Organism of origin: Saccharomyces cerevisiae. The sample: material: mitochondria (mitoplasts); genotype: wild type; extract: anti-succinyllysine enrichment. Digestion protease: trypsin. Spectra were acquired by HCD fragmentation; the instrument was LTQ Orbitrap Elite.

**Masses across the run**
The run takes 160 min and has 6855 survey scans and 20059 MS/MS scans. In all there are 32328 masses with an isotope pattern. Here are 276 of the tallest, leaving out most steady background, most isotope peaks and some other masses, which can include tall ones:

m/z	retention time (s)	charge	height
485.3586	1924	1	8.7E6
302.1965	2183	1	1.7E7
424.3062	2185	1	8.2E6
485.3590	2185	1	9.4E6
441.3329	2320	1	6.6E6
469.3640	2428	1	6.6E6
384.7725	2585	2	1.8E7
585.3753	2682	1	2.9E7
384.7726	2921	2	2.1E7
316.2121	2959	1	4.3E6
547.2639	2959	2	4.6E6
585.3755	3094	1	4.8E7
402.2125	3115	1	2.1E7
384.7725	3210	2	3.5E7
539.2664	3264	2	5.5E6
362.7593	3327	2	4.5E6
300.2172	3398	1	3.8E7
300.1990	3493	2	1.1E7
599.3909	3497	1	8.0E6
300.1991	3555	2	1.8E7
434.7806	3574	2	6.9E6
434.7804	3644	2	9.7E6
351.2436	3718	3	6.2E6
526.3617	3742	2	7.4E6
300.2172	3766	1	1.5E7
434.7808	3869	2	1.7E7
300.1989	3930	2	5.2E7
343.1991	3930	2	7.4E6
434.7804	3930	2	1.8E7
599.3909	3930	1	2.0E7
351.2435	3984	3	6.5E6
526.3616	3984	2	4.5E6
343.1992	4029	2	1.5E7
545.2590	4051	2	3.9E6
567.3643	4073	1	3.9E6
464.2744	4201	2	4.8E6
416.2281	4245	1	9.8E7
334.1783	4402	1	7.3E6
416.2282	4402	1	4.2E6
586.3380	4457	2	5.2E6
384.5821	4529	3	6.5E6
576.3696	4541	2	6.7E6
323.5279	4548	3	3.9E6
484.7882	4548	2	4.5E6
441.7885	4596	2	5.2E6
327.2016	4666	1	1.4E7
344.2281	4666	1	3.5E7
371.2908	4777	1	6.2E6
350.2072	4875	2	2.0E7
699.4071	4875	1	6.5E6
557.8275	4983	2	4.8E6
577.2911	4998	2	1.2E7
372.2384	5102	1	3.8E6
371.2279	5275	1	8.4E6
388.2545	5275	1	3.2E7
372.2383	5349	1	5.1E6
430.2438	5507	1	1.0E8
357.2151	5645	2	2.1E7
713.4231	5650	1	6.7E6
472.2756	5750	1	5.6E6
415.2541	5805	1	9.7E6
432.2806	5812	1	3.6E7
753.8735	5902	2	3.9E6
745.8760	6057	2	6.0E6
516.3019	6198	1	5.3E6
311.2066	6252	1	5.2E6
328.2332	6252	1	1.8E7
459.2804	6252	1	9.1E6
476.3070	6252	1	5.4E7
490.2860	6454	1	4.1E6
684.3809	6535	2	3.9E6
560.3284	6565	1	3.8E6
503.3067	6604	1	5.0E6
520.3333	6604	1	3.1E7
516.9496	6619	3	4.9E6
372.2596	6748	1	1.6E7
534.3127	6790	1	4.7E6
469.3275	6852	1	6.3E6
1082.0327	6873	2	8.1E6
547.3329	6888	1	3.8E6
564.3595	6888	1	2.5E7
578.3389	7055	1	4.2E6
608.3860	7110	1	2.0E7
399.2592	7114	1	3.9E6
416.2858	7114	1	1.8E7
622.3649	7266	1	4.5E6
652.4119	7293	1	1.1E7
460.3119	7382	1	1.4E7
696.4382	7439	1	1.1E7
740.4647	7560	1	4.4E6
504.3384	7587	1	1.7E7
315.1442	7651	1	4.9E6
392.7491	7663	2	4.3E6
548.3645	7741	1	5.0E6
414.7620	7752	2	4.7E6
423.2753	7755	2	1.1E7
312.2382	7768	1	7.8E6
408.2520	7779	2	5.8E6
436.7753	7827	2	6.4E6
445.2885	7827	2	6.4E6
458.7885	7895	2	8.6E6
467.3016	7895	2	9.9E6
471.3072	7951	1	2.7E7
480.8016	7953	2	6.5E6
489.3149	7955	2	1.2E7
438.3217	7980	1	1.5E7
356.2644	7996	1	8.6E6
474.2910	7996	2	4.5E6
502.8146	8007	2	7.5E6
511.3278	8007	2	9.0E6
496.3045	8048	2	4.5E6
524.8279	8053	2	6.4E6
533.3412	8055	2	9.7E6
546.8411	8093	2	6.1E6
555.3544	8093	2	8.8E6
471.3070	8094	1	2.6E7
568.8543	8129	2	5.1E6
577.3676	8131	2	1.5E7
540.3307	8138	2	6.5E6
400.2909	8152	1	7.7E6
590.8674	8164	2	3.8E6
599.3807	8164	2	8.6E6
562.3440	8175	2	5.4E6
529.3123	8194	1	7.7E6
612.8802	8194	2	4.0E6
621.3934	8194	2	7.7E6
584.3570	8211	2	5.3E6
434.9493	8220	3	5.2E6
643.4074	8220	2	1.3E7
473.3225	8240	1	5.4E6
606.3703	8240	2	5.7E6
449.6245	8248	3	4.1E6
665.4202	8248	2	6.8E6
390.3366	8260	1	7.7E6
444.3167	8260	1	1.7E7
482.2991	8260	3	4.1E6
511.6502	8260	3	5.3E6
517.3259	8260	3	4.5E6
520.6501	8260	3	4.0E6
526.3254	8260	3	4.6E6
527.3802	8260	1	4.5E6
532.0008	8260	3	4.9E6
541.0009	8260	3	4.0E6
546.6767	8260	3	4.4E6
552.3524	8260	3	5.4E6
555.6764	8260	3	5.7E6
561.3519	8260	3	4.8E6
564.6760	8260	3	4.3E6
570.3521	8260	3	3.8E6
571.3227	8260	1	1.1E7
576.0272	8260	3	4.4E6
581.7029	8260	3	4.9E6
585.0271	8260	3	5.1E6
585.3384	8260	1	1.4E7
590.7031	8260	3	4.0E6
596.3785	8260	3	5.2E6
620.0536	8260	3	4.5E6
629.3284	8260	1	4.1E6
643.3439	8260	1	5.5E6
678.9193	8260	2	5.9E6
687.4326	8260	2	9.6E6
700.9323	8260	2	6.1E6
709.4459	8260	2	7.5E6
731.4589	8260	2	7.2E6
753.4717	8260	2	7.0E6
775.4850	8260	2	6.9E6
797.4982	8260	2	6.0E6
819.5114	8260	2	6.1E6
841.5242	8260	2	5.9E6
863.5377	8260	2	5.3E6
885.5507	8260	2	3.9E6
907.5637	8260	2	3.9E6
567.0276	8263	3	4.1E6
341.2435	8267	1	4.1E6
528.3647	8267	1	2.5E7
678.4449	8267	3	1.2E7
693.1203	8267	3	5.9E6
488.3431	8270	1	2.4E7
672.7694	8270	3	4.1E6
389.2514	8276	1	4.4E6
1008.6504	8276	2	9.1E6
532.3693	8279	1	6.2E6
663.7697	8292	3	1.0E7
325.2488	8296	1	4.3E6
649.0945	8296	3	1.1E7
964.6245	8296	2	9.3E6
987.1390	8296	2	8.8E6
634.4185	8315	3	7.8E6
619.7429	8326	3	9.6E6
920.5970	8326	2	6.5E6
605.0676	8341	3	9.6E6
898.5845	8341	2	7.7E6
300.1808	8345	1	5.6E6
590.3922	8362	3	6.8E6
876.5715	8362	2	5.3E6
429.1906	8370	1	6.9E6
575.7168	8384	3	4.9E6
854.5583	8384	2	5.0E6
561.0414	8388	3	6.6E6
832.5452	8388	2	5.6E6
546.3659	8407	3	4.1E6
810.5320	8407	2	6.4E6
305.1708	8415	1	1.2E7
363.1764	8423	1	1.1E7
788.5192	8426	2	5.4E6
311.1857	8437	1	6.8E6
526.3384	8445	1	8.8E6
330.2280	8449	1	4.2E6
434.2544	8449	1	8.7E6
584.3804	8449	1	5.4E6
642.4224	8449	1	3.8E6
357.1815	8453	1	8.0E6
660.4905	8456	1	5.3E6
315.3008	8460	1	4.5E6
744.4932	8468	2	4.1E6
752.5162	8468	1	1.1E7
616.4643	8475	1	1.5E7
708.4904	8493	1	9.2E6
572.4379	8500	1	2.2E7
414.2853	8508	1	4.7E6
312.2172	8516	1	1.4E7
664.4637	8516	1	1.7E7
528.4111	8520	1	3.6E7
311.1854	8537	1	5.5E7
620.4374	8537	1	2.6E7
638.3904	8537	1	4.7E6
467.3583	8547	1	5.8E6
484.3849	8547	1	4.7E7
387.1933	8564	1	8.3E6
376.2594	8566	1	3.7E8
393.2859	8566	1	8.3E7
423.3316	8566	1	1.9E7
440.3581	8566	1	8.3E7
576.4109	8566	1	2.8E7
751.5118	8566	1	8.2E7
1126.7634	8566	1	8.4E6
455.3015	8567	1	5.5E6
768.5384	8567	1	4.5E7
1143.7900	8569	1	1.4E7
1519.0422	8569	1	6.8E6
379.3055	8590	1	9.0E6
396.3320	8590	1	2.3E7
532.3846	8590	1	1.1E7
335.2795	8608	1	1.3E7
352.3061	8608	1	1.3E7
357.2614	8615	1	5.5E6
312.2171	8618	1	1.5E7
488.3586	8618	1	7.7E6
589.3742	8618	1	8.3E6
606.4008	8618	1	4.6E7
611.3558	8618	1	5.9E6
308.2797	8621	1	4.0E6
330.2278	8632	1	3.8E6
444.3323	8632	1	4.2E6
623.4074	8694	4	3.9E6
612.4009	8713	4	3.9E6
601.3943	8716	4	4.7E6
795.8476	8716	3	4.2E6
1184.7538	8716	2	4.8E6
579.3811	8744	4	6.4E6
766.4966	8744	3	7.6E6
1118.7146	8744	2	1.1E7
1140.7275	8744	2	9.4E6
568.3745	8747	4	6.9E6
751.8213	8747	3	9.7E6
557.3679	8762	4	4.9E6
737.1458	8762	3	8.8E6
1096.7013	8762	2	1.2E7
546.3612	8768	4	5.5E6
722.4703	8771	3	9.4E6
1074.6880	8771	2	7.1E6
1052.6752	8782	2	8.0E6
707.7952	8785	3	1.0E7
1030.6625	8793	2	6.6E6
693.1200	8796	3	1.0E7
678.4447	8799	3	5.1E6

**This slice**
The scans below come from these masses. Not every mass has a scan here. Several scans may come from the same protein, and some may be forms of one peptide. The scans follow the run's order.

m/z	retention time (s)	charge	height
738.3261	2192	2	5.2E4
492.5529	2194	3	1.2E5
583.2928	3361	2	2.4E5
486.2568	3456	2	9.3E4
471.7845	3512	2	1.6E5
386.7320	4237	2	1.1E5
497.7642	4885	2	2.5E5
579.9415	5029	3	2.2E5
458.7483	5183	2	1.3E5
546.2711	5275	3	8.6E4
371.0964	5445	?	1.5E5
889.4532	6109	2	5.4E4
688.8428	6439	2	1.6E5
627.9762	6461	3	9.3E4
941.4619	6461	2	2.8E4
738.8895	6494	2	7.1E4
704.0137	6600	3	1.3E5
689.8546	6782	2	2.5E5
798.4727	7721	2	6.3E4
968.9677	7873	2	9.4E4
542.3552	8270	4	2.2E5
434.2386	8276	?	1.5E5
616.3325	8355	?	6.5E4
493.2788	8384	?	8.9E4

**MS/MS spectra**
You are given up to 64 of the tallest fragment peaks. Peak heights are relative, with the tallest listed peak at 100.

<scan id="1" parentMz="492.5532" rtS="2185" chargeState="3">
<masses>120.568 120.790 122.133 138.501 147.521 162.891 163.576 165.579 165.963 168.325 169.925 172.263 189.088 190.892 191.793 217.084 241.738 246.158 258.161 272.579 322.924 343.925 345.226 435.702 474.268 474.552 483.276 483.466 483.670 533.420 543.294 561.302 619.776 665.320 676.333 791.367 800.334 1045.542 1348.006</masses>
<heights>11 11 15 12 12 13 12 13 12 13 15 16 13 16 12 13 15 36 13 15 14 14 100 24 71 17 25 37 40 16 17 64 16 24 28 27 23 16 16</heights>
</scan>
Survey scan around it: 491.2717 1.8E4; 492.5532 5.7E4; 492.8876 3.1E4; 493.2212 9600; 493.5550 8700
Top candidate: M[Oxidation]THAK[Succinyl]DDSEVAR
Confidence: 0.99
Source protein: External NADH-ubiquinone oxidoreductase 1, mitochondrial (NDE1, P40215)
Peak annotations: 189.088 -> internal SE-CO; 217.084 -> internal SE; 246.158 -> y2; 345.226 -> y3; 474.268 -> y4; 543.294 -> y5-H2O; 561.302 -> y5; 676.333 -> y6; 791.367 -> y7; 800.334 -> b6

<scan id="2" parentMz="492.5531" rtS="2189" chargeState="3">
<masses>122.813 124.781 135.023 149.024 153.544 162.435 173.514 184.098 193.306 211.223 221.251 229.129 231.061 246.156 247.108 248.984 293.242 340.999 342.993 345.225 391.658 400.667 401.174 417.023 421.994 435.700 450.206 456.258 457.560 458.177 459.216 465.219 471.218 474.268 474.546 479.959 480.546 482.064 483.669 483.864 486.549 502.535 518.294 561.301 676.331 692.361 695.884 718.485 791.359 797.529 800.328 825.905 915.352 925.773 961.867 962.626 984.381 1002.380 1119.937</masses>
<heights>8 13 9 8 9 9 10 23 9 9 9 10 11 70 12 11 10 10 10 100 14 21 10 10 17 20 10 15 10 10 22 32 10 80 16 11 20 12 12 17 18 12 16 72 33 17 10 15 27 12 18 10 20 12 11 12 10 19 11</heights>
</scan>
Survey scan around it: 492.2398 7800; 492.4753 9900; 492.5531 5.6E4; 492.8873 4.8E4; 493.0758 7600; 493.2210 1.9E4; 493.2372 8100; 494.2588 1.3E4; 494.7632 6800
The same precursor as scan 1 and at about the same time. The peaks in common include that scan's b6, y2, y3, y4, y5, y6 and y7.
Top candidate: M[Oxidation]THAK[Succinyl]DDSEVAR
Confidence: 0.99
Source protein: External NADH-ubiquinone oxidoreductase 1, mitochondrial (NDE1, P40215)
Peak annotations: 229.129 -> y2-NH3; 231.061 -> internal DD; 246.156 -> y2; 345.225 -> y3; 391.658 -> b6-H2O 2+; 400.667 -> b6 2+; 456.258 -> y4-H2O; 458.177 -> b7 2+; 471.218 -> precursor-CH4SO 3+; 474.268 -> y4; 486.549 -> precursor-H2O 3+; 561.301 -> y5; 676.331 -> y6; 791.359 -> y7; 800.328 -> b6; 915.352 -> b7; 984.381 -> b8-H2O; 1002.380 -> b8

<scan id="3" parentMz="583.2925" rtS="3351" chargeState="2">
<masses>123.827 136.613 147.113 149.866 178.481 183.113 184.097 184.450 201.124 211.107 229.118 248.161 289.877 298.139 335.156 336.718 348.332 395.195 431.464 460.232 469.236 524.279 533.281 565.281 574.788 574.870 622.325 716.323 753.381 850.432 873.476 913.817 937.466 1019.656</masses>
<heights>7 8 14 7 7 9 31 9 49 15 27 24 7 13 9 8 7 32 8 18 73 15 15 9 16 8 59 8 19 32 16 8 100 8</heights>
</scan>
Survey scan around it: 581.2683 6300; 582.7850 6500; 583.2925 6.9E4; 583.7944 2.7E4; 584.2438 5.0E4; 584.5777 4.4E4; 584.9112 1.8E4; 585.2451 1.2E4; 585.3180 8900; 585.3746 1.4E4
Top candidate: EVSK[Succinyl]NLM[Oxidation]TK
Confidence: 0.99
Source protein: External NADH-ubiquinone oxidoreductase 1, mitochondrial (NDE1, P40215)
Peak annotations: 147.113 -> y1; 201.124 -> a2; 211.107 -> b2-H2O; 229.118 -> b2; 248.161 -> y2; 298.139 -> b3-H2O; 395.195 -> y3; 460.232 -> y7-H2O 2+; 469.236 -> y7 2+; 622.325 -> y5; 753.381 -> b6-H2O; 850.432 -> y6; 937.466 -> y7

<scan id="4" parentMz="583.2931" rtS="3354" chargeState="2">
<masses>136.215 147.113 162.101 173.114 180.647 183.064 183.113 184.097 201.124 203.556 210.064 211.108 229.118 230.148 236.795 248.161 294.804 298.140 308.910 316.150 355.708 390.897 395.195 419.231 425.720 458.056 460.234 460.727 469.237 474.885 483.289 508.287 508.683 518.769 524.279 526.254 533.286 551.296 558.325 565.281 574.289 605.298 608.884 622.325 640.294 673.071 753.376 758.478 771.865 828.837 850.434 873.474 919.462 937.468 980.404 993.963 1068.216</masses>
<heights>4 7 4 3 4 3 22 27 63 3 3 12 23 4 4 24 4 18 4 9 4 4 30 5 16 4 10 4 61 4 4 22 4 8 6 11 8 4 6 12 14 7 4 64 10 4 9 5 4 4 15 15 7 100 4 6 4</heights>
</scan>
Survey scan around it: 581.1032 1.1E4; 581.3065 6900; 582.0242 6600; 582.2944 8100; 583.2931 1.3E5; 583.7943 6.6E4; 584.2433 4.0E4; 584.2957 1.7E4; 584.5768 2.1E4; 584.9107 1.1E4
Same precursor as scan 3 and at about the same time. Recurring here: that scan's b2, y1, y2, y3, y5, y6, y7 and y7 2+.
Top candidate: EVSK[Succinyl]NLM[Oxidation]TK
Confidence: 0.99
Source protein: External NADH-ubiquinone oxidoreductase 1, mitochondrial (NDE1, P40215)
Peak annotations: 147.113 -> y1; 201.124 -> a2; 211.108 -> b2-H2O; 229.118 -> b2; 230.148 -> y2-H2O; 248.161 -> y2; 298.140 -> b3-H2O; 316.150 -> b3; 395.195 -> y3; 425.720 -> y6 2+; 460.234 -> y7-H2O 2+; 460.727 -> y7-NH3 2+; 469.237 -> y7 2+; 518.769 -> y8 2+; 526.254 -> b4-H2O; 551.296 -> precursor-CH4SO 2+; 558.325 -> y5-CH4SO; 574.289 -> precursor-H2O 2+; 605.298 -> y5-NH3; 622.325 -> y5; 640.294 -> b5-H2O; 753.376 -> b6-H2O; 850.434 -> y6; 873.474 -> y7-CH4SO; 919.462 -> y7-H2O; 937.468 -> y7

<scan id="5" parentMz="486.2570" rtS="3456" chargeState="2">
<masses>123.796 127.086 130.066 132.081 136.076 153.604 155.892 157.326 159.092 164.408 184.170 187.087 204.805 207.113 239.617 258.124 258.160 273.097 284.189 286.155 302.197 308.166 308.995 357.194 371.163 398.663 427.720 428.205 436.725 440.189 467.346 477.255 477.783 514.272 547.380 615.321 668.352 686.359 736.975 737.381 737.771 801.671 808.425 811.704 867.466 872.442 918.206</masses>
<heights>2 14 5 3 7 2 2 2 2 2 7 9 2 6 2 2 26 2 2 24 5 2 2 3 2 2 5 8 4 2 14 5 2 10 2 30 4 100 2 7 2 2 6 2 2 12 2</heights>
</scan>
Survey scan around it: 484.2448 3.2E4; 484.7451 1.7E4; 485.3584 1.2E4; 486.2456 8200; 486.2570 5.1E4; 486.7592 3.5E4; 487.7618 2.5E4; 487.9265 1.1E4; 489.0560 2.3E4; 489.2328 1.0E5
Top candidate: VWATGNAPR
Confidence: 0.95
Source protein: External NADH-ubiquinone oxidoreductase 1, mitochondrial (NDE1, P40215)
Peak annotations: 159.092 -> immonium W; 258.124 -> internal WA; 258.160 -> a2; 286.155 -> b2; 308.166 -> y6 2+; 357.194 -> b3; 427.720 -> y8-H2O 2+; 428.205 -> y8-NH3 2+; 436.725 -> y8 2+; 477.255 -> precursor-H2O 2+; 514.272 -> y5; 615.321 -> y6; 668.352 -> y7-H2O; 686.359 -> y7; 872.442 -> y8

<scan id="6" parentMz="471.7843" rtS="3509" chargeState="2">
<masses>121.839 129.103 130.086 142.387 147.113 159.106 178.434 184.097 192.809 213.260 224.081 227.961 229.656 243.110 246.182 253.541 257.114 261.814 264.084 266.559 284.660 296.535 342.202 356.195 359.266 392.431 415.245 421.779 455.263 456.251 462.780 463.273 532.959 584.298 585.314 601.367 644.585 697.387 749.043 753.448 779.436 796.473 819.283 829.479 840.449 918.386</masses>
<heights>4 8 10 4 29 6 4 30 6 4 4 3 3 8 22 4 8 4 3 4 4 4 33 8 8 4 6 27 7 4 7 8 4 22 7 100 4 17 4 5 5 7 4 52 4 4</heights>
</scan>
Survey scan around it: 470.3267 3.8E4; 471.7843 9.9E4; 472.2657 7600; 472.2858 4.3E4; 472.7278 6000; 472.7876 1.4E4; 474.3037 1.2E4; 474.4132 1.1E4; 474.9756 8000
Top candidate: LK[Succinyl]NQIVK
Confidence: 0.99
Source protein: External NADH-ubiquinone oxidoreductase 1, mitochondrial (NDE1, P40215)
Peak annotations: 129.103 -> y1-H2O; 130.086 -> y1-NH3; 147.113 -> y1; 243.110 -> internal NQ; 246.182 -> y2; 342.202 -> b2; 356.195 -> internal NQI; 359.266 -> y3; 415.245 -> y6 2+; 455.263 -> internal NQIV; 462.780 -> precursor-H2O 2+; 463.273 -> precursor-NH3 2+; 584.298 -> b4; 601.367 -> y5; 697.387 -> b5; 779.436 -> b6-NH3; 829.479 -> y6

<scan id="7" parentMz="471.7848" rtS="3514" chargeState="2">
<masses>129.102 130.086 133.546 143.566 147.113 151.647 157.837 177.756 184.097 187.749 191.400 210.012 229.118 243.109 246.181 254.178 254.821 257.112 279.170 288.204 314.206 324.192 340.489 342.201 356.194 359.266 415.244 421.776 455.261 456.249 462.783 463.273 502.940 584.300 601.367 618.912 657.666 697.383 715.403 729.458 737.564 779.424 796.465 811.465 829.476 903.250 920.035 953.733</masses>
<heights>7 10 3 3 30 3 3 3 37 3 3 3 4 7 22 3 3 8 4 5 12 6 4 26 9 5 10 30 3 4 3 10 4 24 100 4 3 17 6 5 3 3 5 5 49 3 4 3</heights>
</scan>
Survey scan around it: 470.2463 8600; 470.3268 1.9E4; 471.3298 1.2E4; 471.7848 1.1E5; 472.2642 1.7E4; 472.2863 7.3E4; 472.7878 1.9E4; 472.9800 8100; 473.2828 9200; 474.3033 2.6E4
Same precursor as scan 6 and at about the same time. The peaks in common include scan 6's b4, b5, y1, y2, y3, y5, y6 and y6 2+.
Top candidate: LK[Succinyl]NQIVK
Confidence: 0.99
Source protein: External NADH-ubiquinone oxidoreductase 1, mitochondrial (NDE1, P40215)
Peak annotations: 129.102 -> y1-H2O; 130.086 -> y1-NH3; 147.113 -> y1; 243.109 -> internal NQ; 246.181 -> y2; 314.206 -> a2; 324.192 -> b2-H2O; 342.201 -> b2; 356.194 -> internal NQI; 359.266 -> y3; 415.244 -> y6 2+; 455.261 -> internal NQIV; 456.249 -> b3; 462.783 -> precursor-H2O 2+; 463.273 -> precursor-NH3 2+; 584.300 -> b4; 601.367 -> y5; 697.383 -> b5; 779.424 -> b6-NH3; 796.465 -> b6; 829.476 -> y6

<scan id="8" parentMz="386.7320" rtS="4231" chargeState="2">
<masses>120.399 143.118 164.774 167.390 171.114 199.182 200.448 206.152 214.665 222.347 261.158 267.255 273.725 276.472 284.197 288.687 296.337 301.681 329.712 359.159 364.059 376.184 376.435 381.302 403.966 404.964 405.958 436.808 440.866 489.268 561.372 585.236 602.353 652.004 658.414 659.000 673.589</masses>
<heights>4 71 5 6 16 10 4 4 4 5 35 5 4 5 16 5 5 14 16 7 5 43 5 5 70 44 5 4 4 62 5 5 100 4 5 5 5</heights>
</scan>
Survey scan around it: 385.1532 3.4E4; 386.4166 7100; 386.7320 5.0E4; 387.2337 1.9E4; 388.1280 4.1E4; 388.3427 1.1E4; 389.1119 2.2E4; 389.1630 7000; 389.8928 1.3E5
Top candidate: GLLIDNK
Confidence: 0.60
Source protein: External NADH-ubiquinone oxidoreductase 1, mitochondrial (NDE1, P40215), if the peptide is right
Peak annotations: 143.118 -> a2; 171.114 -> b2; 261.158 -> y2; 284.197 -> b3; 301.681 -> y5 2+; 359.159 -> y3-NH3; 376.184 -> y3; 489.268 -> y4; 602.353 -> y5

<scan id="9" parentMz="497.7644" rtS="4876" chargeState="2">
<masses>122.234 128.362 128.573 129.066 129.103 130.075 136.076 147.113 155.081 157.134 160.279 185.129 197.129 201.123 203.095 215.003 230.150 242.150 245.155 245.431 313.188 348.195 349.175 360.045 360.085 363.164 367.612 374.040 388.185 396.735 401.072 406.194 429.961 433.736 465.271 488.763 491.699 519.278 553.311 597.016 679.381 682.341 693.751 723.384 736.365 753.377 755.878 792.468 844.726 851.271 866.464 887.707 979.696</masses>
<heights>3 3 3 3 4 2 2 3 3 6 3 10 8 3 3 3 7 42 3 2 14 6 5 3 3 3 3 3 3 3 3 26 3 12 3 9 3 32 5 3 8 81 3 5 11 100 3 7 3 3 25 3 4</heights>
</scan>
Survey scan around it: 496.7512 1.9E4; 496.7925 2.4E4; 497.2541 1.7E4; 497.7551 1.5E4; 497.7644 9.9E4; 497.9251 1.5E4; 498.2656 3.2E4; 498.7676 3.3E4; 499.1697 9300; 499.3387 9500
Top candidate: GALAYIGSDK
Confidence: 0.99
Source protein: External NADH-ubiquinone oxidoreductase 1, mitochondrial (NDE1, P40215)
Peak annotations: 129.066 -> b2; 129.103 -> y1-H2O; 136.076 -> immonium Y; 147.113 -> y1; 157.134 -> internal AL-CO; 185.129 -> internal AL; 242.150 -> b3; 313.188 -> b4; 348.195 -> internal LAY; 349.175 -> y3; 388.185 -> y4-H2O; 406.194 -> y4; 433.736 -> y8 2+; 488.763 -> precursor-H2O 2+; 519.278 -> y5; 682.341 -> y6; 753.377 -> y7; 866.464 -> y8

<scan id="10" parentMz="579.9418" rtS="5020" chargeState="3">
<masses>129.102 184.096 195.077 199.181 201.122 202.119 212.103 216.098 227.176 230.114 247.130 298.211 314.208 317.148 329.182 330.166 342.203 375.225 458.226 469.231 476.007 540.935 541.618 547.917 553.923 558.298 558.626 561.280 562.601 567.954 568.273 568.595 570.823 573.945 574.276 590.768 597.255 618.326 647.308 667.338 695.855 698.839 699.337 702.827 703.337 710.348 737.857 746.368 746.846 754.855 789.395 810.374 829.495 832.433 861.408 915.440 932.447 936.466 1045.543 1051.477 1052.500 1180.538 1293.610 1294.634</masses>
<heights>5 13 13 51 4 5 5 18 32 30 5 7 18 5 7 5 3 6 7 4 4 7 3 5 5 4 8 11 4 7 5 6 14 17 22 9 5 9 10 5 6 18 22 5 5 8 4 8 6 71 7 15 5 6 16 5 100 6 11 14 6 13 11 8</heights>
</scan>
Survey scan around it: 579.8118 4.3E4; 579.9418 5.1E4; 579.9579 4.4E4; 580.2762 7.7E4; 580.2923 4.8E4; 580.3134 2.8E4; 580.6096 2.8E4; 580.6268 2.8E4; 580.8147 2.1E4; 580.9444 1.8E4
Top candidate: TQSQIEDFK[Succinyl]YNHK
Confidence: 0.95
Source protein: External NADH-ubiquinone oxidoreductase 1, mitochondrial (NDE1, P40215)
Peak annotations: 129.102 -> y1-H2O; 202.119 -> a2; 212.103 -> b2-H2O; 230.114 -> b2; 317.148 -> b3; 329.182 -> internal SQI; 458.226 -> internal SQIE; 558.298 -> b5; 561.280 -> y4; 573.945 -> precursor-H2O 3+; 574.276 -> precursor-NH3 3+; 590.768 -> y8 2+; 647.308 -> y9 2+; 702.827 -> y10-NH3 2+; 754.855 -> y11 2+; 789.395 -> y5; 810.374 -> y12-NH3 2+; 936.466 -> y6; 1051.477 -> y7; 1180.538 -> y8; 1293.610 -> y9

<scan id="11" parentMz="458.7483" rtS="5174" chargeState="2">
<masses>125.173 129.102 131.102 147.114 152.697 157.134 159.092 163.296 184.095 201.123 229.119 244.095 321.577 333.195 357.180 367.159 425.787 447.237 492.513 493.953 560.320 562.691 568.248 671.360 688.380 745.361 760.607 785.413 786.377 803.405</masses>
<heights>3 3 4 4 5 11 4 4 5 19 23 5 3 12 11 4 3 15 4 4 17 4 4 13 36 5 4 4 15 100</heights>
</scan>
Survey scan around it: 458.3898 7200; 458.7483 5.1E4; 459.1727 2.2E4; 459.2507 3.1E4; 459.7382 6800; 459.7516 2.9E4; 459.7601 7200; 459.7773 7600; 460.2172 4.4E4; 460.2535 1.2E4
Top candidate: IDQLNWK
Confidence: 0.99
Source protein: External NADH-ubiquinone oxidoreductase 1, mitochondrial (NDE1, P40215)
Peak annotations: 129.102 -> y1-H2O; 147.114 -> y1; 159.092 -> immonium W; 201.123 -> a2; 229.119 -> b2; 244.095 -> internal DQ; 333.195 -> y2; 357.180 -> b3; 447.237 -> y3; 560.320 -> y4; 671.360 -> y5-NH3; 688.380 -> y5; 786.377 -> y6-NH3; 803.405 -> y6

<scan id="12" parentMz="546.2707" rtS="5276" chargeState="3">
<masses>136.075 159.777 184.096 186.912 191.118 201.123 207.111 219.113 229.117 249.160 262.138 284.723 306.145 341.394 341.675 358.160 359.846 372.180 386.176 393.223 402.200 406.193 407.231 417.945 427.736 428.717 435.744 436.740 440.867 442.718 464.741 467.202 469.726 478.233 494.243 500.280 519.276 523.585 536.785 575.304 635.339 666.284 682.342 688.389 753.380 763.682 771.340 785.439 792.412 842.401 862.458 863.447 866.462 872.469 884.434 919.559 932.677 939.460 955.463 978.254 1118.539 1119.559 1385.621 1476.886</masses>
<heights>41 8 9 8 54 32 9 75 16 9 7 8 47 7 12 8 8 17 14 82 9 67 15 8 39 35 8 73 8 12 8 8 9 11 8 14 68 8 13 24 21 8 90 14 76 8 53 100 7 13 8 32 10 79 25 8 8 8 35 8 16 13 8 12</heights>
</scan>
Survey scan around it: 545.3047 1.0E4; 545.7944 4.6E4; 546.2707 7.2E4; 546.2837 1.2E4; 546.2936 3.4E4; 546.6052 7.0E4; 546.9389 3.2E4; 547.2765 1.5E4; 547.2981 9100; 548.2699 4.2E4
Against scan 9, the neutral mass is about 642.28 Da heavier. Shared peaks include scan 9's y4, y5, y6, y7 and y8. Shifted by that mass: scan 9's b2 to 771.340 (b6 here), b3 to 884.434 (b7 here), b4 to 955.463 (b8 here).
Top candidate: YNHK[Succinyl]GALAYIGSDK
Confidence: 0.90
Source protein: External NADH-ubiquinone oxidoreductase 1, mitochondrial (NDE1, P40215)
Peak annotations: 136.075 -> immonium Y; 262.138 -> y2; 341.675 -> y6 2+; 386.176 -> b6 2+; 406.193 -> y4; 442.718 -> b7 2+; 469.726 -> b8-NH3 2+; 478.233 -> b8 2+; 519.276 -> y5; 682.342 -> y6; 753.380 -> y7; 771.340 -> b6; 866.462 -> y8; 884.434 -> b7; 955.463 -> b8; 1118.539 -> b9

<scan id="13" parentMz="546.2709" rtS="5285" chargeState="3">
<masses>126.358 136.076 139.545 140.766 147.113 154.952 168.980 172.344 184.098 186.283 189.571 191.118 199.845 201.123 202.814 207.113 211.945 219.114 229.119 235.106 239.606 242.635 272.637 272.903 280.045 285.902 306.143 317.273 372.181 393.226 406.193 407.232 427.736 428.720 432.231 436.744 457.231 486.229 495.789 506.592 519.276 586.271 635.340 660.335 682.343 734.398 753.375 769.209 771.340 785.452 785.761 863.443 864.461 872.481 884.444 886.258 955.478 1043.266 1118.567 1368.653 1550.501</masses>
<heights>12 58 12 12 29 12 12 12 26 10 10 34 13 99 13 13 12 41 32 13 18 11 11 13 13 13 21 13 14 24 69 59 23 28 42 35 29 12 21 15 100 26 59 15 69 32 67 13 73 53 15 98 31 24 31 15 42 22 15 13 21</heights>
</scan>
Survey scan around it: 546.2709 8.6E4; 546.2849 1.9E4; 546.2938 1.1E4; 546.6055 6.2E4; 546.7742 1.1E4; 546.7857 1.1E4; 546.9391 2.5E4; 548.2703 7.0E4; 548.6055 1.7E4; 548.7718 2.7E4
The same precursor as scan 12 and at about the same time. The peaks in common include scan 12's b6, y4, y5, y6 and y7.
Top candidate: YNHK[Succinyl]GALAYIGSDK
Confidence: 0.90
Source protein: External NADH-ubiquinone oxidoreductase 1, mitochondrial (NDE1, P40215)
Peak annotations: 136.076 -> immonium Y; 147.113 -> y1; 406.193 -> y4; 519.276 -> y5; 682.343 -> y6; 753.375 -> y7; 771.340 -> b6

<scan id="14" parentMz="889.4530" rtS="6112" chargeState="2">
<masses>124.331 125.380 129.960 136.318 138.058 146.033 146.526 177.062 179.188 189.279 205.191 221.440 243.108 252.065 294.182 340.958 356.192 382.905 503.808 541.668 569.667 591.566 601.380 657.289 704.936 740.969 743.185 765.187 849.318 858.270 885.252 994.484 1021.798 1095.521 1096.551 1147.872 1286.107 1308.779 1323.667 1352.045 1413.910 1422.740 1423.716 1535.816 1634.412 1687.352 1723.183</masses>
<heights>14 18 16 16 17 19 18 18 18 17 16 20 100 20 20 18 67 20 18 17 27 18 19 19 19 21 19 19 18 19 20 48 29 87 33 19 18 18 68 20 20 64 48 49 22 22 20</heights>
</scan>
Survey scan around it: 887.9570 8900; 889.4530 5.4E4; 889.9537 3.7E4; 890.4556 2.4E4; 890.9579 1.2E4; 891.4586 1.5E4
Top candidate: NQIVK[Succinyl]TQSQIEDFK
Confidence: 0.90
Source protein: External NADH-ubiquinone oxidoreductase 1, mitochondrial (NDE1, P40215)
Peak annotations: 243.108 -> b2; 294.182 -> y2; 356.192 -> b3; 994.484 -> y8; 1095.521 -> y9; 1535.816 -> y12

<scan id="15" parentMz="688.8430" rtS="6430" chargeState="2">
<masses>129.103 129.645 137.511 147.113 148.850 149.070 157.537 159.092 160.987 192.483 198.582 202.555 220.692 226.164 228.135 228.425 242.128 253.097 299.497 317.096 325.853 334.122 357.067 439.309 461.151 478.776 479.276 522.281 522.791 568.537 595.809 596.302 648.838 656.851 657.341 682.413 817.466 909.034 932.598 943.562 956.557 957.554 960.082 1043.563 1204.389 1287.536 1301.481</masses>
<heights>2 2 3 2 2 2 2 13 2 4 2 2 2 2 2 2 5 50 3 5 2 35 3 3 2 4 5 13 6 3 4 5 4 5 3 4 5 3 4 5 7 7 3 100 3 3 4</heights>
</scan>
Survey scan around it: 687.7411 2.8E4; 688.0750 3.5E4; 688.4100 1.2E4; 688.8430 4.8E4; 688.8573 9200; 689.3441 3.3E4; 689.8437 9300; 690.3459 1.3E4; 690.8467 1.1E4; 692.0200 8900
Top candidate: WM[Oxidation]PELSK[Succinyl]EIK
Confidence: 0.80
Also possible: WM[Oxidation]PELSKEIK[Succinyl] (0.10)
Source protein: External NADH-ubiquinone oxidoreductase 1, mitochondrial (NDE1, P40215)
Peak annotations, taking the likeliest candidate: 129.103 -> y1-H2O; 147.113 -> y1; 159.092 -> immonium W; 334.122 -> b2; 522.281 -> y8 2+; 817.466 -> y6; 1043.563 -> y8

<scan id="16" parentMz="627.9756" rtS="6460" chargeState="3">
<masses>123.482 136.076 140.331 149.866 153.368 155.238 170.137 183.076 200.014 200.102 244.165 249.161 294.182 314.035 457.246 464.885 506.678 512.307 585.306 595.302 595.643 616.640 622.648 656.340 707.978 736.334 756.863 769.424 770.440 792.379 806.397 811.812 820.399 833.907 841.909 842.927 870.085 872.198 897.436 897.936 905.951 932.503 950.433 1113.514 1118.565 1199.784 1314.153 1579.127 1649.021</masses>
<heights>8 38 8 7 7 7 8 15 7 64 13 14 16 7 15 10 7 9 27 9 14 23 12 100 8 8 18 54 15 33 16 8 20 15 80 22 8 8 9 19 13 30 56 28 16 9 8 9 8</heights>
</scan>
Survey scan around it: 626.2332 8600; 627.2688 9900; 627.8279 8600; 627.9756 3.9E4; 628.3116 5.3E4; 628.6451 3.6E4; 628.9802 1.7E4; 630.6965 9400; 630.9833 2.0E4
Top candidate: AQVAHQEGEYLAQYFK
Confidence: 0.99
Source protein: External NADH-ubiquinone oxidoreductase 1, mitochondrial (NDE1, P40215)
Peak annotations: 136.076 -> immonium Y; 183.076 -> b2-NH3; 200.102 -> b2; 294.182 -> y2; 457.246 -> y3; 585.306 -> y4; 656.340 -> y5; 756.863 -> y12 2+; 769.424 -> y6; 792.379 -> y13 2+; 841.909 -> y14 2+; 897.436 -> y15-NH3 2+; 905.951 -> y15 2+; 932.503 -> y7; 950.433 -> b9; 1113.514 -> b10; 1118.565 -> y9

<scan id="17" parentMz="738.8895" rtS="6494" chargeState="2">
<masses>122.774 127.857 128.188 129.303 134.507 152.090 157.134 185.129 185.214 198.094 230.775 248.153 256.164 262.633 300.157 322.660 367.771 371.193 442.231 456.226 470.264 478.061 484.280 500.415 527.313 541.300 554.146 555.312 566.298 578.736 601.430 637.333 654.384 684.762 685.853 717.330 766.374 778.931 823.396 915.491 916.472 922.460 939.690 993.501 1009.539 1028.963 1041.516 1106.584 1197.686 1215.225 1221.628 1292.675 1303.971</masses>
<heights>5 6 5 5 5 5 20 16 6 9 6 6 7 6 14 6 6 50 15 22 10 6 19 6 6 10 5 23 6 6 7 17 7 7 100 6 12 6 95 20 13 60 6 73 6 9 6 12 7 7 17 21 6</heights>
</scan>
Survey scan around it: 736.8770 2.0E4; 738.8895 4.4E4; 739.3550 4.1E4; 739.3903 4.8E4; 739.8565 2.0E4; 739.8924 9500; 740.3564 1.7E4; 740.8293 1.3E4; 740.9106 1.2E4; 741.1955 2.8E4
Top candidate: AIADLAVGEAK[Succinyl]YR
Confidence: 0.99
Source protein: External NADH-ubiquinone oxidoreductase 1, mitochondrial (NDE1, P40215)
Peak annotations: 157.134 -> a2; 185.129 -> b2; 256.164 -> b3; 300.157 -> internal AK[Succinyl]; 371.193 -> b4; 484.280 -> b5; 555.312 -> b6; 566.298 -> y3; 637.333 -> y4; 654.384 -> b7; 766.374 -> y5; 823.396 -> y6; 922.460 -> y7; 993.501 -> y8; 1106.584 -> y9; 1221.628 -> y10

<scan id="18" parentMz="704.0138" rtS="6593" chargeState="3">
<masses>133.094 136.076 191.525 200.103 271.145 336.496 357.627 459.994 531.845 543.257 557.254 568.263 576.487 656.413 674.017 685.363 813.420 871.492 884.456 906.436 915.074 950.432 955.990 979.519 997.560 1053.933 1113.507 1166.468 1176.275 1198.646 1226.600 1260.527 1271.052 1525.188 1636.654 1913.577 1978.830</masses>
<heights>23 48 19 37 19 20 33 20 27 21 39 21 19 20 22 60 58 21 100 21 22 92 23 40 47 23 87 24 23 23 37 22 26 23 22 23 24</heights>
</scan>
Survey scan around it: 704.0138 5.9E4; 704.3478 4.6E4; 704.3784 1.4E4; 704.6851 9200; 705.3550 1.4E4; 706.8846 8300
Top candidate: AQVAHQEGEYLAQYFKK[Succinyl]
Confidence: 0.20
Also possible: AQVAHQEGEYLAQYFK[Succinyl]K (0.20)
Source protein: External NADH-ubiquinone oxidoreductase 1, mitochondrial (NDE1, P40215), if the peptide is right
Peak annotations, taking the likeliest candidate: 136.076 -> immonium Y; 200.103 -> b2; 557.254 -> b10 2+; 685.363 -> y4; 813.420 -> y5; 884.456 -> y6; 906.436 -> y14 2+; 950.432 -> b9; 955.990 -> y15 2+; 997.560 -> y7; 1113.507 -> b10; 1226.600 -> b11

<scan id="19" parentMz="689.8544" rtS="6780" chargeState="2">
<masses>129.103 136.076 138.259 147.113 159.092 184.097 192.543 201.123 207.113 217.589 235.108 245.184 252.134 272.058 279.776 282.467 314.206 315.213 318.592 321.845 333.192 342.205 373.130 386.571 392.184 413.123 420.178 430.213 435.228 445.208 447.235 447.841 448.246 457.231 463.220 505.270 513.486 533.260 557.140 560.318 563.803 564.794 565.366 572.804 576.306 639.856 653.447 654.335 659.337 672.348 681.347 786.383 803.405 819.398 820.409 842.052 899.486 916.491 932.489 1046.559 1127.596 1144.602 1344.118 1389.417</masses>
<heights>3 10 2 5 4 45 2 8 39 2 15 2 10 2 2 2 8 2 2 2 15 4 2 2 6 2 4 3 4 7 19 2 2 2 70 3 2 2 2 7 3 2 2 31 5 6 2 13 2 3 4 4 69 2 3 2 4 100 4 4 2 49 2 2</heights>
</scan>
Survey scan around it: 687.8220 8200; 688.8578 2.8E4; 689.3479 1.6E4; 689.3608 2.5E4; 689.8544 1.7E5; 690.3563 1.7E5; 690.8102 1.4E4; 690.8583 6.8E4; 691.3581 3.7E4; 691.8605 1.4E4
Compared with scan 11, this peptide measures about 462.21 Da heavier. The peaks in common include scan 11's y1, y2, y3, y4 and y6.
Top candidate: AYK[Succinyl]IDQLNWK
Confidence: 0.99
Source protein: External NADH-ubiquinone oxidoreductase 1, mitochondrial (NDE1, P40215)
Peak annotations: 129.103 -> y1-H2O; 136.076 -> immonium Y; 147.113 -> y1; 159.092 -> immonium W; 207.113 -> a2; 235.108 -> b2; 314.206 -> internal K[Succinyl]I-CO; 333.192 -> y2; 342.205 -> internal K[Succinyl]I; 392.184 -> internal YK[Succinyl]; 430.213 -> y3-NH3; 435.228 -> a3; 445.208 -> b3-H2O; 447.235 -> y3; 457.231 -> internal K[Succinyl]ID; 463.220 -> b3; 505.270 -> internal YK[Succinyl]I; 560.318 -> y4; 563.803 -> y8-H2O 2+; 572.804 -> y8 2+; 576.306 -> b4; 654.335 -> y9 2+; 681.347 -> precursor-NH3 2+; 786.383 -> y6-NH3; 803.405 -> y6; 916.491 -> y7; 1144.602 -> y8

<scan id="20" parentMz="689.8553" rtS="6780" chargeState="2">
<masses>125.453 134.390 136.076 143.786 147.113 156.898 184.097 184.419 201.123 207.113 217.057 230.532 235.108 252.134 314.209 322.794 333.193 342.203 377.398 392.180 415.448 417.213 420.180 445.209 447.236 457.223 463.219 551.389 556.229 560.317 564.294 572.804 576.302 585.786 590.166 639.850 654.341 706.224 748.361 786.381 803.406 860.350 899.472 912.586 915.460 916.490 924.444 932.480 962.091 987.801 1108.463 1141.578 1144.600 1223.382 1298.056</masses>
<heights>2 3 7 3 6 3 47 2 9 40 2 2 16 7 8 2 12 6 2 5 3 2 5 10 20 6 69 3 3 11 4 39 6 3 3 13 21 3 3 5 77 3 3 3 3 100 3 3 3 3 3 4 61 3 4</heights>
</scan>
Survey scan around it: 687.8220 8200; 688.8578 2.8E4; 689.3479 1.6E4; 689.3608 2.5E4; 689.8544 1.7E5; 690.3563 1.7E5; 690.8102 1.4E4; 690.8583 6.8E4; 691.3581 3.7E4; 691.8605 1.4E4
Same precursor as scan 19 and at about the same time. The peaks in common include scan 19's y2, y3, y4, y6, y7, y8, y8 2+ and y9 2+.
Top candidate: AYK[Succinyl]IDQLNWK
Confidence: 0.99
Source protein: External NADH-ubiquinone oxidoreductase 1, mitochondrial (NDE1, P40215)
Peak annotations: 136.076 -> immonium Y; 147.113 -> y1; 207.113 -> a2; 235.108 -> b2; 314.209 -> internal K[Succinyl]I-CO; 333.193 -> y2; 342.203 -> internal K[Succinyl]I; 392.180 -> internal YK[Succinyl]; 445.209 -> b3-H2O; 447.236 -> y3; 463.219 -> b3; 560.317 -> y4; 564.294 -> y8-NH3 2+; 572.804 -> y8 2+; 576.302 -> b4; 654.341 -> y9 2+; 786.381 -> y6-NH3; 803.406 -> y6; 899.472 -> y7-NH3; 916.490 -> y7; 932.480 -> b7; 1144.600 -> y8

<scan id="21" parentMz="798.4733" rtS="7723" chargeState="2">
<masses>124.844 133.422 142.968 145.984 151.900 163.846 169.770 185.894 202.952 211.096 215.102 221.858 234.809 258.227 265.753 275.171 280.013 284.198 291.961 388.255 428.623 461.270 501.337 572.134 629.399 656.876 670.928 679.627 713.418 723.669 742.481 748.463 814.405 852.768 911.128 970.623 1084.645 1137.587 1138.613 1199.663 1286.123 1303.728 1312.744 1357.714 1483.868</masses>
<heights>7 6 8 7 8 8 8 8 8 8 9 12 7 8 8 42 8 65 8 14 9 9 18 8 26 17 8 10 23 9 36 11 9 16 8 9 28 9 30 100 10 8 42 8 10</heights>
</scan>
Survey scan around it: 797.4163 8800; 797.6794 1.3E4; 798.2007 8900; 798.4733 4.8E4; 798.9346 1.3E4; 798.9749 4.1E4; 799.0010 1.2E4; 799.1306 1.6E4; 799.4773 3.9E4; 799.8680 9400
Top candidate: GLLIDNK[Succinyl]LQLLGAK
Confidence: 0.99
Source protein: External NADH-ubiquinone oxidoreductase 1, mitochondrial (NDE1, P40215)
Peak annotations: 275.171 -> y3; 284.198 -> b3; 388.255 -> y4; 501.337 -> y5; 629.399 -> y6; 656.876 -> y11 2+; 713.418 -> y12 2+; 742.481 -> y7; 1199.663 -> y10; 1312.744 -> y11

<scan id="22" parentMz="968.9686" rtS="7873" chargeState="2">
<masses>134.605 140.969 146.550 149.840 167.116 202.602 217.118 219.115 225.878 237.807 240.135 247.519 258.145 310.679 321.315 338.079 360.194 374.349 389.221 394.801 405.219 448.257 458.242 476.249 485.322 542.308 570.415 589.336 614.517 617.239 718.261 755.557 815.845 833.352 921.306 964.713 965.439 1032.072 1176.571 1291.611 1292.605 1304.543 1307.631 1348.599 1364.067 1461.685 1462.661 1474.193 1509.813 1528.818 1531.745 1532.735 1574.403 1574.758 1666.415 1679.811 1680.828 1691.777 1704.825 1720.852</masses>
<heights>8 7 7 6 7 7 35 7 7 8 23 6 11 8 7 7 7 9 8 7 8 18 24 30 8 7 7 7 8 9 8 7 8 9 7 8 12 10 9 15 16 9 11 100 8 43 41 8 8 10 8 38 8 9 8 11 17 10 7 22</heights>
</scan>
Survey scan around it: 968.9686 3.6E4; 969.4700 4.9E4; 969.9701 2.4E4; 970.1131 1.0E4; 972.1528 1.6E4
Top candidate: GSIFAIGDC[Carbamidomethyl]TFHPGLFPT
Confidence: 0.85
Source protein: External NADH-ubiquinone oxidoreductase 1, mitochondrial (NDE1, P40215)
Peak annotations: 217.118 -> y2; 219.115 -> internal FA; 240.135 -> b3-H2O; 258.145 -> b3; 389.221 -> internal FAIG; 405.219 -> b4; 448.257 -> a5; 458.242 -> b5-H2O; 476.249 -> b5; 589.336 -> b6; 1176.571 -> y10; 1348.599 -> y12; 1461.685 -> y13; 1532.735 -> y14; 1679.811 -> y15; 1680.828 -> y15 13C

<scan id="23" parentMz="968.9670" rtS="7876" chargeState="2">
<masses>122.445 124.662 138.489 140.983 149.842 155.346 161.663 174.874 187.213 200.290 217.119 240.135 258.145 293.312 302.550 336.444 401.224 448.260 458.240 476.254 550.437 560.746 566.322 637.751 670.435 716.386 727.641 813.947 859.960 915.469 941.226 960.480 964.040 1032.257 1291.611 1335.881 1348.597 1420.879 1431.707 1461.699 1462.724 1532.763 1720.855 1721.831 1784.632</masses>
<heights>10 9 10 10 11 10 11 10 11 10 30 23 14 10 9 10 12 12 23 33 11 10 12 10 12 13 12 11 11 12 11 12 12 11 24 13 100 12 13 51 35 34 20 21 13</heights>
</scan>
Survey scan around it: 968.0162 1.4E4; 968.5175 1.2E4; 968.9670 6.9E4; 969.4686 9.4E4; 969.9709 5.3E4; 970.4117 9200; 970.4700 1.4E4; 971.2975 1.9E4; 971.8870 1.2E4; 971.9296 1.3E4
Same precursor as scan 22 and at about the same time. Shared peaks include scan 22's b3, b5, y2, y12 and y13.
Top candidate: GSIFAIGDC[Carbamidomethyl]TFHPGLFPT
Confidence: 0.75
Source protein: External NADH-ubiquinone oxidoreductase 1, mitochondrial (NDE1, P40215), if the peptide is right
Peak annotations: 217.119 -> y2; 240.135 -> b3-H2O; 258.145 -> b3; 458.240 -> b5-H2O; 476.254 -> b5; 915.469 -> y8; 1348.597 -> y12; 1461.699 -> y13

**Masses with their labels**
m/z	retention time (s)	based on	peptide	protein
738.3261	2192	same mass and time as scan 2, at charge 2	M[Oxidation]THAK[Succinyl]DDSEVAR	NDE1
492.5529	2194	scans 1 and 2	M[Oxidation]THAK[Succinyl]DDSEVAR	NDE1
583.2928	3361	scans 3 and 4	EVSK[Succinyl]NLM[Oxidation]TK	NDE1
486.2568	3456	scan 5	VWATGNAPR	NDE1
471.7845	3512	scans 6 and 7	LK[Succinyl]NQIVK	NDE1
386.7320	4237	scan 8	GLLIDNK (uncertain)	NDE1, if the peptide is right
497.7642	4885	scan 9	GALAYIGSDK	NDE1
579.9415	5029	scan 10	TQSQIEDFK[Succinyl]YNHK	NDE1
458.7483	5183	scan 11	IDQLNWK	NDE1
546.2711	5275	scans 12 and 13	YNHK[Succinyl]GALAYIGSDK	NDE1
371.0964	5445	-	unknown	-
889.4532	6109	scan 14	NQIVK[Succinyl]TQSQIEDFK	NDE1
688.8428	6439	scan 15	WM[Oxidation]PELSK[Succinyl]EIK (site uncertain)	NDE1
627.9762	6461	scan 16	AQVAHQEGEYLAQYFK	NDE1
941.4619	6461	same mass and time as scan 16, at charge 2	AQVAHQEGEYLAQYFK	NDE1
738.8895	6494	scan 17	AIADLAVGEAK[Succinyl]YR	NDE1
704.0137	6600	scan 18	AQVAHQEGEYLAQYFKK[Succinyl] (only a guess)	NDE1, if the peptide is right
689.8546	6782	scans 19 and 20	AYK[Succinyl]IDQLNWK	NDE1
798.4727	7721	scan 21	GLLIDNK[Succinyl]LQLLGAK	NDE1
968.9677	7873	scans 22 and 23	GSIFAIGDC[Carbamidomethyl]TFHPGLFPT	NDE1
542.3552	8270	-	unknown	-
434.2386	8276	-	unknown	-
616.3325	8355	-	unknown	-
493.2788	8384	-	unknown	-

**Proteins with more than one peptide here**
- Scans 1, 2, 3, 4, 5, 6, 7, 9, 10, 11, 12, 13, 14, 15, 16, 17, 19, 20, 21 and 22: 15 peptides of External NADH-ubiquinone oxidoreductase 1, mitochondrial (NDE1, P40215). These scans cover residues 304-313, 378-395, 404-451 and 453-517 of its 560 residues. Scans 8, 18 and 23 may belong here too.